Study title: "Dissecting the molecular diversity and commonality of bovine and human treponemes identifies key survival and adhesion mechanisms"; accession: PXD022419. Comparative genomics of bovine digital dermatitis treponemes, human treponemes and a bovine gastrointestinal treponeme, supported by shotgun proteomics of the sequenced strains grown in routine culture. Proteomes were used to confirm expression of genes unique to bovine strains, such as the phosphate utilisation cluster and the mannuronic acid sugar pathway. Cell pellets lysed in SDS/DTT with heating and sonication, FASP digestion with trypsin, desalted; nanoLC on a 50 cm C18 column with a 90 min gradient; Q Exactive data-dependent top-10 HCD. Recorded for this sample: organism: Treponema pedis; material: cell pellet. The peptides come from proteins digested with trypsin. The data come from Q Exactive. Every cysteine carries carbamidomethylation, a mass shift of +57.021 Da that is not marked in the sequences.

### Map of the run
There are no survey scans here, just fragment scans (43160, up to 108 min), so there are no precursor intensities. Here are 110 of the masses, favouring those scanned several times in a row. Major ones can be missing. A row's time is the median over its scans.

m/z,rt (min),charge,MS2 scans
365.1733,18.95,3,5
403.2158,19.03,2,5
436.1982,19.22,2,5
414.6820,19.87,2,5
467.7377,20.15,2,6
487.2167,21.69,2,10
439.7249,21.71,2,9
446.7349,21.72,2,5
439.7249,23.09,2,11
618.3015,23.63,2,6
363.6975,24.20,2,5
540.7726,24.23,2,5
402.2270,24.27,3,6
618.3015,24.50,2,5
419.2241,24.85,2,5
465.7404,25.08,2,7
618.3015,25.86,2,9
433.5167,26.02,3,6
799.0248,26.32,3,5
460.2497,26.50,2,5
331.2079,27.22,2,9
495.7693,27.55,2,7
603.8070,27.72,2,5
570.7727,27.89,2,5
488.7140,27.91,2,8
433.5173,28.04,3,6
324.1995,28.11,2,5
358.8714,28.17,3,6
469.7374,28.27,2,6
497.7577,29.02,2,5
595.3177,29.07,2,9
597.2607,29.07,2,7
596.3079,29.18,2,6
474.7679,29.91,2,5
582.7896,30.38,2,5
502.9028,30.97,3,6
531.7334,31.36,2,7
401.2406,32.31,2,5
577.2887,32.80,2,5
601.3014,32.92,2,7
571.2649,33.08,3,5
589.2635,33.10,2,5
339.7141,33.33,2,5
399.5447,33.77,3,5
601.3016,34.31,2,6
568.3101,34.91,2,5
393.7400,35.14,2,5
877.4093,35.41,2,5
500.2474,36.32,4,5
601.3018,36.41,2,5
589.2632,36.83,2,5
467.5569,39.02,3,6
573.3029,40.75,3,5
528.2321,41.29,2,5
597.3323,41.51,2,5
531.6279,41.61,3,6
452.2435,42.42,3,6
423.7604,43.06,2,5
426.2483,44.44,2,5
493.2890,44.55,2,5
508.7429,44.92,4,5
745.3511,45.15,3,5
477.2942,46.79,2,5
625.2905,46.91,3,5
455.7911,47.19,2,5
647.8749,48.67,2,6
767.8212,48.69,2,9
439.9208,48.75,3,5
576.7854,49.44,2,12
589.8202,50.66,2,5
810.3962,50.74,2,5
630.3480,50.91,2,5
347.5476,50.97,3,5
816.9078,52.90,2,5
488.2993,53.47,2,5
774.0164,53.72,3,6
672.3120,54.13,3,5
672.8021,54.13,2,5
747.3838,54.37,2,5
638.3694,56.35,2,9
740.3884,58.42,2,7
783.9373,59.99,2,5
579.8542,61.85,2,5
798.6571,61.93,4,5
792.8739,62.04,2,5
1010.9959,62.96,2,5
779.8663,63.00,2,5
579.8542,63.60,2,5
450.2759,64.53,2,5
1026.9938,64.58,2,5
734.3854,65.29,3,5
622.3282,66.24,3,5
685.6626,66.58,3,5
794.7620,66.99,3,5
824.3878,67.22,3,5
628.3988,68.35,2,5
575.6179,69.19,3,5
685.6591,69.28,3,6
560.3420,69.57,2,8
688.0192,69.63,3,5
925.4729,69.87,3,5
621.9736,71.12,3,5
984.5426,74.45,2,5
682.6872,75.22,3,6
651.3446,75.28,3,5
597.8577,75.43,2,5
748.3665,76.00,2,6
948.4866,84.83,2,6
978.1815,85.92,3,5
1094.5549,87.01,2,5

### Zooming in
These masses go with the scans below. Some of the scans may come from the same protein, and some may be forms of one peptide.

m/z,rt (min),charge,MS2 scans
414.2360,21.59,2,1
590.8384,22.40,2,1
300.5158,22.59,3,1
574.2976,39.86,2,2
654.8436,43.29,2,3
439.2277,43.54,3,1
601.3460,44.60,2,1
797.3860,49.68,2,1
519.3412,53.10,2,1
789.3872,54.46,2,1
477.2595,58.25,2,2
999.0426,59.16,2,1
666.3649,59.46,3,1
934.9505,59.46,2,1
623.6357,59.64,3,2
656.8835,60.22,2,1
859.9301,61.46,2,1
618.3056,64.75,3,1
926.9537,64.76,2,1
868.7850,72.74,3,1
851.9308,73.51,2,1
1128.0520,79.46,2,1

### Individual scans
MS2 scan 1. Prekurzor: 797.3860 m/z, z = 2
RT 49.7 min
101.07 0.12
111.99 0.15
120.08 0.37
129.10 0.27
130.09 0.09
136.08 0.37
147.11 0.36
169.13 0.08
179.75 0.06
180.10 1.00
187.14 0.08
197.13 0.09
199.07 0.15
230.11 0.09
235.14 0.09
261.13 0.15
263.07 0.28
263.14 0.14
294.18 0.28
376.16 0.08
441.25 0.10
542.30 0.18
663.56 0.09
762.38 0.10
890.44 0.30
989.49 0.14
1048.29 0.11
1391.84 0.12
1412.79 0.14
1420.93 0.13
Peak identities: 136.08 = Y immonium, 120.08 = F immonium, 147.11 = y1, 890.44 = y8, 263.07 = int(M[+15.9949]D), 294.18 = y2, 129.10 = y1-18, 542.30 = y4, 261.13 = b2, 989.49 = y9, 101.07 = Q immonium, 762.38 = y6, 441.25 = y3, 230.11 = int(TQ), 130.09 = y1-17, 197.13 = b2-64, 376.16 = b3
Proposed peptide: IM[+15.9949]DTQVGAGYTFFK, 99%
Protein: Outer membrane protein beta-barrel domain-containing protein (TPE_2784, S6A5C7, Treponema pedis)

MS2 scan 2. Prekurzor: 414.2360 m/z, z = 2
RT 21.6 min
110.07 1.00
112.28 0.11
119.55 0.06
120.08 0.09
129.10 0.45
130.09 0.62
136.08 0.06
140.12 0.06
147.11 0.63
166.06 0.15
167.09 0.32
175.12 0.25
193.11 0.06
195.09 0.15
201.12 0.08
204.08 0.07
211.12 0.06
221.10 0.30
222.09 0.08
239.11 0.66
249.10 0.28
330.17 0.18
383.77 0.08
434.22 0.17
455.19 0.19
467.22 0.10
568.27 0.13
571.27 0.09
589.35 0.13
Peak identities: 110.07 = H immonium, 239.11 = b2, 147.11 = y1, 130.09 = y1-17, 129.10 = y1-18, 221.10 = b2-18, 455.19 = b4, 330.17 = int(TDL), 568.27 = b5, 589.35 = y5, 467.22 = int(HTDL), 211.12 = a2
Proposed peptide: THTDLIK, 90%
Protein: Outer membrane protein beta-barrel domain-containing protein (TPE_2784, S6A5C7, Treponema pedis)

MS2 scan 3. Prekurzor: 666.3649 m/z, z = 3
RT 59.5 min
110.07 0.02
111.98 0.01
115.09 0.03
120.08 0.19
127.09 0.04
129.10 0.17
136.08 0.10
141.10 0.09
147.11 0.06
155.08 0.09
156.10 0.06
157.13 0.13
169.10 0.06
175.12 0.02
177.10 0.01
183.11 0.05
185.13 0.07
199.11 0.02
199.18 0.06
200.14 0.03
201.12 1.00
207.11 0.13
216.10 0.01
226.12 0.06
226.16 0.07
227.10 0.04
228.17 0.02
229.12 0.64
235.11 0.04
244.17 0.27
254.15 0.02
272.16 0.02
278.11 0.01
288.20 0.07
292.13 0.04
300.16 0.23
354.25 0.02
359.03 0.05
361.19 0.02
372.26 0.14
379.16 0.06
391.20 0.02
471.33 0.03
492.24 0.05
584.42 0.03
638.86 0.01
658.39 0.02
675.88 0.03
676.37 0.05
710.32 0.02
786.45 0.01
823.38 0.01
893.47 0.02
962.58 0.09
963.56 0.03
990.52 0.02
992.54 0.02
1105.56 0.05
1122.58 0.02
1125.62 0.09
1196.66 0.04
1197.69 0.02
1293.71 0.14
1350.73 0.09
Peak identities: 201.12 = a2, 229.12 = b2, 244.17 = y2, 300.16 = b3, 120.08 = F immonium, 129.10 = y1-18, 1293.71 = y11, 372.26 = y3, 157.13 = int(LA-28), 207.11 = int(SF-28), 136.08 = Y immonium, 155.08 = int(GP), 1125.62 = y9, 962.58 = y8, 1350.73 = y12, 141.10 = int(PA-28), 185.13 = int(LA), 226.16 = y2-18, 379.16 = int(YTN), 169.10 = int(PA), 147.11 = y1, 226.12 = int(GPA), 492.24 = int(TNYL), 235.11 = int(SF), 127.09 = int(GP-28), 292.13 = int(SFG), 1196.66 = y10, 471.33 = y4, 584.42 = y5, 675.88 = y12^2, 228.17 = int(VK), 391.20 = int(NYL), 272.16 = a3, 354.25 = y3-18, 710.32 = int(PAYTNY), 216.10 = int(TN), 638.86 = y11-17^2, 278.11 = int(NY)
Proposed peptide: DLAISFGPAYTNYLVKPK, 99%
Protein: Outer membrane protein beta-barrel domain-containing protein (TPE_2784, S6A5C7, Treponema pedis)

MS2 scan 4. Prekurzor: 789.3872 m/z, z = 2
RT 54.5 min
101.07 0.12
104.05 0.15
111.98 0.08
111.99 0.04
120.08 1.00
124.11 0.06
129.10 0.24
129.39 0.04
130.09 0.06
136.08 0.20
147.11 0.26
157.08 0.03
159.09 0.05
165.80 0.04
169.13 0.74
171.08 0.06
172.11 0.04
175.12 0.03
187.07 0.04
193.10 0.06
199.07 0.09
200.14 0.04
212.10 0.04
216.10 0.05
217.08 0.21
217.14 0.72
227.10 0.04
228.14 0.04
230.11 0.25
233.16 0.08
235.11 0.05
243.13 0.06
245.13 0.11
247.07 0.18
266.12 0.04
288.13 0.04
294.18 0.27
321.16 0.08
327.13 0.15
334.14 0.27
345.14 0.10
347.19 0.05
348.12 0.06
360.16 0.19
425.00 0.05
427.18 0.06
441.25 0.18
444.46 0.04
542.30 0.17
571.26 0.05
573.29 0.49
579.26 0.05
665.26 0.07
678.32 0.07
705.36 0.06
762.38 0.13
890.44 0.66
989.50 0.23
Compared with scan 1, this peptide measures about 16.00 Da lighter. Shared peaks include that scan's y1, y2, y3, y4, y6, y8 and y9. Shifted by that mass: that scan's b2 to 245.13, b3 to 360.16.
Peak identities: 120.08 = F immonium, 217.14 = a2, 890.44 = y8, 294.18 = y2, 147.11 = y1, 230.11 = int(TQ), 129.10 = y1-18, 989.50 = y9, 217.08 = int(DT), 136.08 = Y immonium, 360.16 = b3, 247.07 = int(MD), 441.25 = y3, 542.30 = y4, 104.05 = M immonium, 327.13 = int(DTQ-18), 762.38 = y6, 101.07 = Q immonium, 245.13 = b2, 345.14 = int(DTQ), 199.07 = int(DT-18), 348.12 = int(MDT), 130.09 = y1-17, 705.36 = y5, 571.26 = b5-18, 212.10 = int(TQ-18), 200.14 = int(QV-28), 228.14 = int(QV)
Proposed peptide: IMDTQVGAGYTFFK, 99%
Protein: Outer membrane protein beta-barrel domain-containing protein (TPE_2784, S6A5C7, Treponema pedis)

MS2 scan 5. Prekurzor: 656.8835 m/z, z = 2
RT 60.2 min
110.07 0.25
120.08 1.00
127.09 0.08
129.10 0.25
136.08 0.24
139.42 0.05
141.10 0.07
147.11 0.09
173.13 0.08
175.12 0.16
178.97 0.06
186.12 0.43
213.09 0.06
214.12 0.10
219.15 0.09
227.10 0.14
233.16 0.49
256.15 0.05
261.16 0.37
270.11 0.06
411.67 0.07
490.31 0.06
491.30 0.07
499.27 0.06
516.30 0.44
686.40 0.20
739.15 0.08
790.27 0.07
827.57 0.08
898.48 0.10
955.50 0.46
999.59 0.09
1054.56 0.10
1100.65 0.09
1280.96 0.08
Peak identities: -
Proposed peptide: no confident match

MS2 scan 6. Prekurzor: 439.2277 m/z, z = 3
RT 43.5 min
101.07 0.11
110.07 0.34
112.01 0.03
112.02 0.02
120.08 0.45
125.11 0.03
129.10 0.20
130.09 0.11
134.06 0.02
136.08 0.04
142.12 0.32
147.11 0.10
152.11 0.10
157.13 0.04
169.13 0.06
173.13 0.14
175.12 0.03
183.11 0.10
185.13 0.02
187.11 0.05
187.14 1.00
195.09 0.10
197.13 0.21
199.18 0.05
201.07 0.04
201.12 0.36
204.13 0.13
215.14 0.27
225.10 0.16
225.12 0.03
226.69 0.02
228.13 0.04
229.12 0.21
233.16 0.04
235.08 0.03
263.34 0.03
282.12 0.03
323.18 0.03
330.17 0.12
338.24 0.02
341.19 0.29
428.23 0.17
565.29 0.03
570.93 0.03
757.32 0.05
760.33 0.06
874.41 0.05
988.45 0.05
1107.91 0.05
Peak identities: -
Proposed peptide: no confident match

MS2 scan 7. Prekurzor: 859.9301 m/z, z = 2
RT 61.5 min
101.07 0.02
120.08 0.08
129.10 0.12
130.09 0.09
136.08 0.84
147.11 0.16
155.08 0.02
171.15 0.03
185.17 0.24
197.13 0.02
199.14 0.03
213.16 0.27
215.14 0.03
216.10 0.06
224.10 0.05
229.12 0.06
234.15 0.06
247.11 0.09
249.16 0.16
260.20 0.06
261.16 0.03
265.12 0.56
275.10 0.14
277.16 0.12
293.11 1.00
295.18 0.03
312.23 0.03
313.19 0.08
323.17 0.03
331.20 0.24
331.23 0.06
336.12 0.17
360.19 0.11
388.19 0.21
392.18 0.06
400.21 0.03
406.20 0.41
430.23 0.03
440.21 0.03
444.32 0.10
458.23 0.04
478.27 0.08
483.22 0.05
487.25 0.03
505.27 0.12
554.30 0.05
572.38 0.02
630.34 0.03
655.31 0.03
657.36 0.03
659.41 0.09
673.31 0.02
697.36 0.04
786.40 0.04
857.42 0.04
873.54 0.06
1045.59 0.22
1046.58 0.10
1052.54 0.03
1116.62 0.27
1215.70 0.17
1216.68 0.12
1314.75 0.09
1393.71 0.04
Peak identities: 136.08 = Y immonium, 331.20 = y3, 336.12 = b3, 147.11 = y1, 129.10 = y1-18, 130.09 = y1-17, 313.19 = y3-18, 120.08 = F immonium, 478.27 = y4, 392.18 = int(DYL), 234.15 = y2, 554.30 = y10^2, 101.07 = Q immonium
Proposed peptide: GDYLYGM[+15.9949]LQIAFPSK, 90%
Protein: Outer membrane protein beta-barrel domain-containing protein (TPE_2784, S6A5C7, Treponema pedis)
Apparently also in the isolation window: EYIVVAGDTLSQIALK/2 at m/z 860.48, with 260.20 = y2, 293.11 = b2, 331.23 = y3, 406.20 = b3, 444.32 = y4, 505.27 = b4, 572.38 = y5, 659.41 = y6, 873.54 = y8, 1045.59 = y10, 1116.62 = y11, 1215.70 = y12

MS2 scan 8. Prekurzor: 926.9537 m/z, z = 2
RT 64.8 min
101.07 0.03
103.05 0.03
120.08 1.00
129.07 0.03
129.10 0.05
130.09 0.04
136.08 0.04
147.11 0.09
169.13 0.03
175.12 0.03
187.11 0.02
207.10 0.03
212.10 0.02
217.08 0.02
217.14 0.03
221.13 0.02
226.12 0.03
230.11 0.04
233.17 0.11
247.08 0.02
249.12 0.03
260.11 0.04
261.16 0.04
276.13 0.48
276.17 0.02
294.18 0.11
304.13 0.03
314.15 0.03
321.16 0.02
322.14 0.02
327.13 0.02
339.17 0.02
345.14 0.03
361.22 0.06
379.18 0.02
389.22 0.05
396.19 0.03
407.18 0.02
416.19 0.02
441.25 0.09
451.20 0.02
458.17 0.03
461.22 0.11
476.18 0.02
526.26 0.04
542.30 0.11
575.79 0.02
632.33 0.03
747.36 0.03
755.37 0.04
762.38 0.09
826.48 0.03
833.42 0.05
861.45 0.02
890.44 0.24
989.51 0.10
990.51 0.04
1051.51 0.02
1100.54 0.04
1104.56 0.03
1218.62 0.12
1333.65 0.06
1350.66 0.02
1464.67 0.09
Against scan 4, the neutral mass is about 275.13 Da heavier. Recurring here: that scan's y1, y2, y3, y4, y6, y8 and y9.
Peak identities: 120.08 = F immonium, 276.13 = b3, 890.44 = y8, 1218.62 = y11, 294.18 = y2, 542.30 = y4, 233.17 = int(FI-28), 989.51 = y9, 762.38 = y6, 441.25 = y3, 1464.67 = y13, 147.11 = y1, 361.22 = a4, 1333.65 = y12, 129.10 = y1-18, 389.22 = b4, 833.42 = y7, 130.09 = y1-17, 230.11 = int(TQ), 261.16 = int(FI), 1100.54 = y10-17, 136.08 = Y immonium, 101.07 = a2, 249.12 = int(TF), 396.19 = int(TFF), 304.13 = int(GYT-18), 345.14 = int(DTQ), 129.07 = b2, 322.14 = int(GYT), 247.08 = int(MD), 217.08 = int(DT), 327.13 = int(DTQ-18), 476.18 = int(MDTQ), 212.10 = int(TQ-18), 221.13 = int(TF-28)
Proposed peptide: GAFIMDTQVGAGYTFFK, 99%
Protein: Outer membrane protein beta-barrel domain-containing protein (TPE_2784, S6A5C7, Treponema pedis)

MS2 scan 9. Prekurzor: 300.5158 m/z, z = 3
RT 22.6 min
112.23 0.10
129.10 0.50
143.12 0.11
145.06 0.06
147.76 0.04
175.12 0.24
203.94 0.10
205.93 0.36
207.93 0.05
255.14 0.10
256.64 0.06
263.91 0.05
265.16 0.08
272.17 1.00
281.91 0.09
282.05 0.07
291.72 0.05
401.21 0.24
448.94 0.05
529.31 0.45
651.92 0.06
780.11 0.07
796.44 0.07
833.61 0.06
Peak identities: 272.17 = y2, 529.31 = y4, 175.12 = y1, 401.21 = y3, 255.14 = y2-17, 265.16 = y4^2, 256.64 = y4-17^2, 145.06 = int(SG)
Proposed peptide: ISGLKEPR, 99%
Protein: PTS transporter subunit IIA-likenitrogen-regulatory protein PtsN (TPE_1526, S6A418, Treponema pedis)

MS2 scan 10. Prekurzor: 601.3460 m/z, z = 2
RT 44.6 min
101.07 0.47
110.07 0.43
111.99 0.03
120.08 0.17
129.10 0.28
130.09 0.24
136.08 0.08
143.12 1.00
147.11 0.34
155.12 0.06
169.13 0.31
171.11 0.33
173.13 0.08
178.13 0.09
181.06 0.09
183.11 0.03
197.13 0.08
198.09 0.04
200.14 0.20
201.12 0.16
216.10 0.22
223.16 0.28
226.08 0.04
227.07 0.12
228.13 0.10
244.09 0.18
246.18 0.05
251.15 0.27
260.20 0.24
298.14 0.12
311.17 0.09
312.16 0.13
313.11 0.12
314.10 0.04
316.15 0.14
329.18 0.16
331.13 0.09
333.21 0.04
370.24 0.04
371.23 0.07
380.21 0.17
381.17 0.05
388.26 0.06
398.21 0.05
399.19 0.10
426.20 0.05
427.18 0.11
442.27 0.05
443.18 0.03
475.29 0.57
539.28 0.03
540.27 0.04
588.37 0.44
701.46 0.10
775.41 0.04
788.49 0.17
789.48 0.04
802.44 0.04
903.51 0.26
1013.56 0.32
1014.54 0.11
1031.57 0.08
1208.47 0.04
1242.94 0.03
Peak identities: 143.12 = a2, 475.29 = y4, 101.07 = Q immonium, 588.37 = y5, 147.11 = y1, 171.11 = b2, 1013.56 = y9-18, 129.10 = y1-18, 903.51 = y8, 130.09 = y1-17, 260.20 = y2, 216.10 = int(SQ), 200.14 = int(VQ-28), 244.09 = int(QD), 788.49 = y7, 201.12 = int(SI), 329.18 = int(ISQ), 316.15 = int(DSI), 313.11 = int(QDS-18), 298.14 = int(DSI-18), 1014.54 = y9-17, 701.46 = y6, 228.13 = int(VQ), 311.17 = int(ISQ-18), 331.13 = int(QDS), 173.13 = int(SI-28), 1031.57 = y9, 371.23 = y3-17, 388.26 = y3, 442.27 = int(IISQ), 198.09 = int(SQ-18), 370.24 = y3-18, 183.11 = int(SI-18)
Proposed peptide: AVQDSIISQLK, 99%
Protein: Outer membrane protein beta-barrel domain-containing protein (TPE_2784, S6A5C7, Treponema pedis)

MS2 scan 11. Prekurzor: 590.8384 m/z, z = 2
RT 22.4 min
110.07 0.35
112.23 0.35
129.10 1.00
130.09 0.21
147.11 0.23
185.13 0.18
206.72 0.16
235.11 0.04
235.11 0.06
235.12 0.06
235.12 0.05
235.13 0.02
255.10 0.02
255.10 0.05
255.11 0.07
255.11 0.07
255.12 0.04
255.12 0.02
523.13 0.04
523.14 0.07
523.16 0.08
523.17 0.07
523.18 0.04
Peak identities: -
Proposed peptide: not identified

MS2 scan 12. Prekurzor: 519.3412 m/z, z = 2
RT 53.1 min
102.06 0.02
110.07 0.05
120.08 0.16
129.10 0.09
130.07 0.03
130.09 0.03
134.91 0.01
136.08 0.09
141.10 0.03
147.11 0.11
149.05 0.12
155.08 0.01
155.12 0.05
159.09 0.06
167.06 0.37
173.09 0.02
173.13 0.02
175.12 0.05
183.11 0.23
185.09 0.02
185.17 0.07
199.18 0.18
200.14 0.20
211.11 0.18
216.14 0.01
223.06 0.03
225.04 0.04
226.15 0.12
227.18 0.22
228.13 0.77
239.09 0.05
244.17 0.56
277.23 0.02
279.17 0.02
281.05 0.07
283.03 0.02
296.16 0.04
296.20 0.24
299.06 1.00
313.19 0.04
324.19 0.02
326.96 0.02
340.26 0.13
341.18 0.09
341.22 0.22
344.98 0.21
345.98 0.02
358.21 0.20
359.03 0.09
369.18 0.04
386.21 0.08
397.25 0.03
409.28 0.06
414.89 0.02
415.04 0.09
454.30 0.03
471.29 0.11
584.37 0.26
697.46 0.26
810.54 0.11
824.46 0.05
Peak identities: 228.13 = b2, 244.17 = y2, 697.46 = y6, 584.37 = y5, 341.22 = b3, 227.18 = int(IL), 358.21 = y3, 200.14 = a2, 199.18 = int(IL-28), 211.11 = b2-17, 340.26 = int(ILL), 226.15 = y2-18, 471.29 = y4, 810.54 = y7, 147.11 = y1, 129.10 = y1-18, 341.18 = y3-17, 454.30 = b4, 130.09 = y1-17, 324.19 = b3-17
Proposed peptide: LNILLLNPK, 99%
Protein: PTS transporter subunit IIA-likenitrogen-regulatory protein PtsN (TPE_1526, S6A418, Treponema pedis)

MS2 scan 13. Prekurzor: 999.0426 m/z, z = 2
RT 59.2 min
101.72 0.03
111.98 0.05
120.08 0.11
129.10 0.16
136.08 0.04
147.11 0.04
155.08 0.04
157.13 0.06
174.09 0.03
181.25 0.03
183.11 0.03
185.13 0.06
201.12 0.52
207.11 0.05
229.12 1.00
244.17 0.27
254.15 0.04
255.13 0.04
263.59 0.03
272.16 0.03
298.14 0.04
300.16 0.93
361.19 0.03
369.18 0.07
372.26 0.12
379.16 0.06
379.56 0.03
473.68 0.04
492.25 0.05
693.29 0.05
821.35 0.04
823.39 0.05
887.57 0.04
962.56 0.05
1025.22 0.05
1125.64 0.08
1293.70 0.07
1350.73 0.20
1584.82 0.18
The same neutral mass as scan 3, in a different charge state and at about the same time. The peaks in common include scan 3's b2, b3, y1, y2, y3, y8, y9 and y12.
Peak identities: 229.12 = b2, 300.16 = b3, 201.12 = a2, 244.17 = y2, 1350.73 = y12, 129.10 = y1-18, 372.26 = y3, 120.08 = F immonium, 1125.64 = y9, 185.13 = int(LA), 157.13 = int(LA-28), 379.16 = int(YTN), 492.25 = int(TNYL), 962.56 = y8, 147.11 = y1, 136.08 = Y immonium, 155.08 = int(GP), 272.16 = a3
Proposed peptide: DLAISFGPAYTNYLVKPK, 99%
Protein: Outer membrane protein beta-barrel domain-containing protein (TPE_2784, S6A5C7, Treponema pedis)

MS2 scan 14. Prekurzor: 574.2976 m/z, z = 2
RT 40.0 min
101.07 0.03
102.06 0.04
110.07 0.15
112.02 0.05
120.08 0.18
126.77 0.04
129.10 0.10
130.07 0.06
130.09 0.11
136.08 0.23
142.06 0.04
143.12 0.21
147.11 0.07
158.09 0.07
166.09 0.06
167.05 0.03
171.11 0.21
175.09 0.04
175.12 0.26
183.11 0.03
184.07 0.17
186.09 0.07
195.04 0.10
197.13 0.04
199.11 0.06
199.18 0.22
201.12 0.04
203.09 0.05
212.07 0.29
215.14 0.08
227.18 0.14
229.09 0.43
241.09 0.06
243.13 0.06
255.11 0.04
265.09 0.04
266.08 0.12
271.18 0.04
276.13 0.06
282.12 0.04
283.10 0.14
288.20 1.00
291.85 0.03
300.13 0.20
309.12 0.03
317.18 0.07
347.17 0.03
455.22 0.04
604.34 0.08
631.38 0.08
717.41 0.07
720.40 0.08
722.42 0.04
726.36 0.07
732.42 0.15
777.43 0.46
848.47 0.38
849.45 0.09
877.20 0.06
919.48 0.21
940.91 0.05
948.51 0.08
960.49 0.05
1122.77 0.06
Peak identities: 288.20 = y2, 777.43 = y7, 229.09 = b2, 848.47 = y8, 212.07 = b2-17, 175.12 = y1, 143.12 = int(AV-28), 171.11 = int(AV), 300.13 = b3, 120.08 = F immonium, 283.10 = b3-17, 720.40 = y6, 186.09 = int(NA), 158.09 = y1-17, 276.13 = int(AGF), 271.18 = y2-17, 282.12 = b3-18, 347.17 = int(AAGF)
Proposed peptide: NNAAGFAVDIR, 99%
Protein: Outer membrane protein beta-barrel domain-containing protein (TPE_2784, S6A5C7, Treponema pedis)

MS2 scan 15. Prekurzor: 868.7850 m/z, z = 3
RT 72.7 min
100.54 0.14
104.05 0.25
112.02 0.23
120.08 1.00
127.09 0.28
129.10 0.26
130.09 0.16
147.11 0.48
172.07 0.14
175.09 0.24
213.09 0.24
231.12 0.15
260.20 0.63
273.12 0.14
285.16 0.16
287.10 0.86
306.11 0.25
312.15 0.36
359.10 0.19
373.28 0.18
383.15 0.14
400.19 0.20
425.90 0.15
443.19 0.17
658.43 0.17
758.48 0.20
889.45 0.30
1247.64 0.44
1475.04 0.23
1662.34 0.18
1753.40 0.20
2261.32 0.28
Peak identities: -
Proposed peptide: unidentified

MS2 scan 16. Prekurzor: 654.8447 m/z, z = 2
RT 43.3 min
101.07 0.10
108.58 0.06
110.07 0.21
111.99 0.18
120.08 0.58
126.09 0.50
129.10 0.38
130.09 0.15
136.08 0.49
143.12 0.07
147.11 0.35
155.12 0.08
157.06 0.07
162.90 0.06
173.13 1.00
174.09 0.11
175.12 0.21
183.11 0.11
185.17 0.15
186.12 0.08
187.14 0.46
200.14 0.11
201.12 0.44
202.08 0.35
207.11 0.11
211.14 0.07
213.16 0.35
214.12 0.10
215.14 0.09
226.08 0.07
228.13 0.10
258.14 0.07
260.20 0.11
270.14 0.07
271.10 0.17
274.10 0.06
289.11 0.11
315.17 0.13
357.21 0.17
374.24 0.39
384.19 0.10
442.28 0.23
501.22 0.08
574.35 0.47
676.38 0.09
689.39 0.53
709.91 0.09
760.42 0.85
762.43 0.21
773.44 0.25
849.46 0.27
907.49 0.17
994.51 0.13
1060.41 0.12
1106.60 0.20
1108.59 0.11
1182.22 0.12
Peak identities: 173.13 = a2, 760.42 = y7, 120.08 = F immonium, 689.39 = y6, 574.35 = y5, 201.12 = b2, 374.24 = y3, 129.10 = y1-18, 202.08 = int(SN), 147.11 = y1, 271.10 = int(SNS-18), 907.49 = y8, 357.21 = y3-17, 130.09 = y1-17, 315.17 = b3, 994.51 = y9, 174.09 = int(SN-28), 183.11 = b2-18, 289.11 = int(SNS), 260.20 = y2, 200.14 = int(LN-28), 228.13 = int(LN), 384.19 = b4-18
Proposed peptide: LSNSFAN[+0.9840]SLNLK, 99%
Protein: Outer membrane protein beta-barrel domain-containing protein (TPE_2784, S6A5C7, Treponema pedis)

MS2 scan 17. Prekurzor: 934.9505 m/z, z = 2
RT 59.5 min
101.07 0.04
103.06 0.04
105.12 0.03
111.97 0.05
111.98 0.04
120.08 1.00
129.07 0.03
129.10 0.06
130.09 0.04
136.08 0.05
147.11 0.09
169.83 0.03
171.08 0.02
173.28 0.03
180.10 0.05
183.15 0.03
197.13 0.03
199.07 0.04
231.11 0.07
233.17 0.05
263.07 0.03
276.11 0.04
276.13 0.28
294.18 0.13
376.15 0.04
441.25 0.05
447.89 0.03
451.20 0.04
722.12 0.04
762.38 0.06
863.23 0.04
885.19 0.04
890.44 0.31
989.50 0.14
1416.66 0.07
Relative to scan 8, this peptide measures about 15.99 Da heavier. Shared peaks include scan 8's b2, b3, y1, y2, y3, y6, y8 and y9.
Peak identities: 120.08 = F immonium, 890.44 = y8, 276.13 = b3, 989.50 = y9, 294.18 = y2, 147.11 = y1, 762.38 = y6, 129.10 = y1-18, 441.25 = y3, 136.08 = Y immonium, 376.15 = int(IM[+15.9949]D), 101.07 = a2, 130.09 = y1-17, 129.07 = b2, 263.07 = int(M[+15.9949]D)
Proposed peptide: GAFIM[+15.9949]DTQVGAGYTFFK, 99%
Protein: Outer membrane protein beta-barrel domain-containing protein (TPE_2784, S6A5C7, Treponema pedis)

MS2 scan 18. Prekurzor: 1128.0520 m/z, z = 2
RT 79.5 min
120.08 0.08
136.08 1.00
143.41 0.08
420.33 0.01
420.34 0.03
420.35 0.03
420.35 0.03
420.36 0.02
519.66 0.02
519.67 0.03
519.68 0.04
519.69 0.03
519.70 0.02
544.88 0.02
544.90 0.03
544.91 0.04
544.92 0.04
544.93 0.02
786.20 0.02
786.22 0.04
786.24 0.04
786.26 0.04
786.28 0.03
Peak identities: -
Proposed peptide: unidentified

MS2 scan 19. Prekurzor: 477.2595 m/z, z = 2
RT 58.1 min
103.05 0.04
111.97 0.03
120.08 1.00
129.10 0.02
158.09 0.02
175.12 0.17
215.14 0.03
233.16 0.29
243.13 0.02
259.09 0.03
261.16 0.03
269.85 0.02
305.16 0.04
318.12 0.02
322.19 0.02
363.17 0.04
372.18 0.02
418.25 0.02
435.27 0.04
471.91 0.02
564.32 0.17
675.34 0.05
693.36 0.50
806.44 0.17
Peak identities: 120.08 = F immonium, 693.36 = y5, 233.16 = a2, 806.44 = y6, 564.32 = y4, 175.12 = y1, 675.34 = y5-18, 435.27 = y3, 305.16 = y2-17, 261.16 = b2, 259.09 = int(EE), 215.14 = int(LE-28), 322.19 = y2, 418.25 = y3-17, 243.13 = int(LE), 158.09 = y1-17
Proposed peptide: FLEELFR, 99%
Protein: PTS transporter subunit IIA-likenitrogen-regulatory protein PtsN (TPE_1526, S6A418, Treponema pedis)

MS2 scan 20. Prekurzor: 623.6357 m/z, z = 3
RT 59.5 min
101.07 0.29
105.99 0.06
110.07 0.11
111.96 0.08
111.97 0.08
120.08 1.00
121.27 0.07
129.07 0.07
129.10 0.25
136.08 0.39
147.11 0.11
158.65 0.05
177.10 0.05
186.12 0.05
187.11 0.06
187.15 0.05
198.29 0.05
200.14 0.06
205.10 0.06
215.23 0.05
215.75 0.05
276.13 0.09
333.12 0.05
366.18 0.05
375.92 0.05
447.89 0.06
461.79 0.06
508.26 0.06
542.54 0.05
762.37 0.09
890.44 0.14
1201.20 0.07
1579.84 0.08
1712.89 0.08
The same neutral mass as scan 17, at another charge and at about the same time. Recurring here: scan 17's b2, b3, y1, y6 and y8.
Peak identities: 120.08 = F immonium, 136.08 = Y immonium, 101.07 = a2, 129.10 = y1-18, 890.44 = y8, 147.11 = y1, 762.37 = y6, 276.13 = b3, 129.07 = b2
Proposed peptide: GAFIM[+15.9949]DTQVGAGYTFFK, 90%
Protein: Outer membrane protein beta-barrel domain-containing protein (TPE_2784, S6A5C7, Treponema pedis)

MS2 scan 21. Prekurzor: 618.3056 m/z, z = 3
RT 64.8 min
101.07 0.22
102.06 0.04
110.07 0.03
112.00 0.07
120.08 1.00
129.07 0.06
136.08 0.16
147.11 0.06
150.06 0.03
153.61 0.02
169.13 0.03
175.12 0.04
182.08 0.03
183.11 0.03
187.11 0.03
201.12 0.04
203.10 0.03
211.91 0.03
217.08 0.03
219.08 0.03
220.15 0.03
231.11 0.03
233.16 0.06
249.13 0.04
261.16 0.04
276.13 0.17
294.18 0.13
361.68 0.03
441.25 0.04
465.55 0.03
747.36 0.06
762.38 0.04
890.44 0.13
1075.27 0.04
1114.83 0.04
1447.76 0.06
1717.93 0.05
Same neutral mass as scan 8, in a different charge state and at about the same time. The peaks in common include scan 8's b2, b3, y1, y2, y3, y6 and y8.
Peak identities: 120.08 = F immonium, 101.07 = a2, 276.13 = b3, 136.08 = Y immonium, 890.44 = y8, 294.18 = y2, 129.07 = b2, 233.16 = int(FI-28), 147.11 = y1, 441.25 = y3, 762.38 = y6, 261.16 = int(FI), 249.13 = int(TF), 231.11 = int(TF-18), 217.08 = int(DT)
Proposed peptide: GAFIMDTQVGAGYTFFK, 90%
Protein: Outer membrane protein beta-barrel domain-containing protein (TPE_2784, S6A5C7, Treponema pedis)

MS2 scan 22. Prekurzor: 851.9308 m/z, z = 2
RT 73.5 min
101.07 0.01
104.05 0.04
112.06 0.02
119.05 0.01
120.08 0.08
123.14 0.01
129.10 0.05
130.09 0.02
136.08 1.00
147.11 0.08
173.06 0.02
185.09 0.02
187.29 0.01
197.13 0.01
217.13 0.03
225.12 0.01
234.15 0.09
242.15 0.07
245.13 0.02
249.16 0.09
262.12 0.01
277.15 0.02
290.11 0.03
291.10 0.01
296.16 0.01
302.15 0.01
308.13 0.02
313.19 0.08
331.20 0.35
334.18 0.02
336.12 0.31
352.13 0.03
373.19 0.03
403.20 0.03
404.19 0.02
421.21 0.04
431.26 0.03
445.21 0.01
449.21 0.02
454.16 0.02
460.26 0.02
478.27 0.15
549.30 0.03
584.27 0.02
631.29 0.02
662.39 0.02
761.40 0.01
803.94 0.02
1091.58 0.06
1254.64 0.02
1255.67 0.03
Compared with scan 7, the neutral mass is about 16.00 Da lighter. The peaks in common include that scan's b3, y1, y2, y3 and y4.
Peak identities: 136.08 = Y immonium, 331.20 = y3, 336.12 = b3, 478.27 = y4, 249.16 = int(YL-28), 234.15 = y2, 147.11 = y1, 313.19 = y3-18, 120.08 = F immonium, 242.15 = int(LQ), 1091.58 = y10, 129.10 = y1-18, 421.21 = a4, 104.05 = M immonium, 549.30 = y5, 403.20 = int(AFPS), 373.19 = int(MLQ), 352.13 = int(YGM), 130.09 = y1-17, 1254.64 = y11, 185.09 = int(PS), 277.15 = int(YL), 449.21 = b4, 334.18 = int(LYG), 173.06 = b2, 662.39 = y6, 460.26 = y4-18, 308.13 = a3, 245.13 = int(ML), 101.07 = Q immonium, 302.15 = int(GML)
Proposed peptide: GDYLYGMLQIAFPSK, 99%
Protein: Outer membrane protein beta-barrel domain-containing protein (TPE_2784, S6A5C7, Treponema pedis)

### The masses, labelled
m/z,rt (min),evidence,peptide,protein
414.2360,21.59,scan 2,THTDLIK,Outer membrane protein beta-barrel domain-containing protein (S6A5C7)
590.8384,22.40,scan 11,not assigned,-
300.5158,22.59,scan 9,ISGLKEPR,PTS transporter subunit IIA-likenitrogen-regulatory protein PtsN (S6A418)
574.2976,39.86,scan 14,NNAAGFAVDIR,Outer membrane protein beta-barrel domain-containing protein (S6A5C7)
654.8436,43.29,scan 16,LSNSFAN[+0.9840]SLNLK,Outer membrane protein beta-barrel domain-containing protein (S6A5C7)
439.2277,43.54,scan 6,not assigned,-
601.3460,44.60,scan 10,AVQDSIISQLK,Outer membrane protein beta-barrel domain-containing protein (S6A5C7)
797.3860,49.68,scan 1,IM[+15.9949]DTQVGAGYTFFK,Outer membrane protein beta-barrel domain-containing protein (S6A5C7)
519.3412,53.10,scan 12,LNILLLNPK,PTS transporter subunit IIA-likenitrogen-regulatory protein PtsN (S6A418)
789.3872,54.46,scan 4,IMDTQVGAGYTFFK,Outer membrane protein beta-barrel domain-containing protein (S6A5C7)
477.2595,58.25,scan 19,FLEELFR,PTS transporter subunit IIA-likenitrogen-regulatory protein PtsN (S6A418)
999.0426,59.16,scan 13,DLAISFGPAYTNYLVKPK,Outer membrane protein beta-barrel domain-containing protein (S6A5C7)
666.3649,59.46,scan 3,DLAISFGPAYTNYLVKPK,Outer membrane protein beta-barrel domain-containing protein (S6A5C7)
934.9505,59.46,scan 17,GAFIM[+15.9949]DTQVGAGYTFFK,Outer membrane protein beta-barrel domain-containing protein (S6A5C7)
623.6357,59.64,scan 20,GAFIM[+15.9949]DTQVGAGYTFFK,Outer membrane protein beta-barrel domain-containing protein (S6A5C7)
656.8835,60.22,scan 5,not assigned,-
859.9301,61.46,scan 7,GDYLYGM[+15.9949]LQIAFPSK,Outer membrane protein beta-barrel domain-containing protein (S6A5C7)
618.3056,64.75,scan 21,GAFIMDTQVGAGYTFFK,Outer membrane protein beta-barrel domain-containing protein (S6A5C7)
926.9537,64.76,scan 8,GAFIMDTQVGAGYTFFK,Outer membrane protein beta-barrel domain-containing protein (S6A5C7)
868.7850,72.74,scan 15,not assigned,-
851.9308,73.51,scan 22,GDYLYGMLQIAFPSK,Outer membrane protein beta-barrel domain-containing protein (S6A5C7)
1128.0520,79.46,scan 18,not assigned,-

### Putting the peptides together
- Scans 1, 2, 3, 4, 7, 8, 10, 13, 14, 16, 17, 20, 21 and 22: 8 peptides of Outer membrane protein beta-barrel domain-containing protein (TPE_2784, S6A5C7, Treponema pedis). These scans cover residues 12-29, 39-49, 56-88, 97-113 and 208-219 of its 226 residues.
- Scans 9, 12 and 19: 3 peptides of PTS transporter subunit IIA-likenitrogen-regulatory protein PtsN (TPE_1526, S6A418, Treponema pedis). These scans cover residues 70-77 and 120-135 of its 157 residues.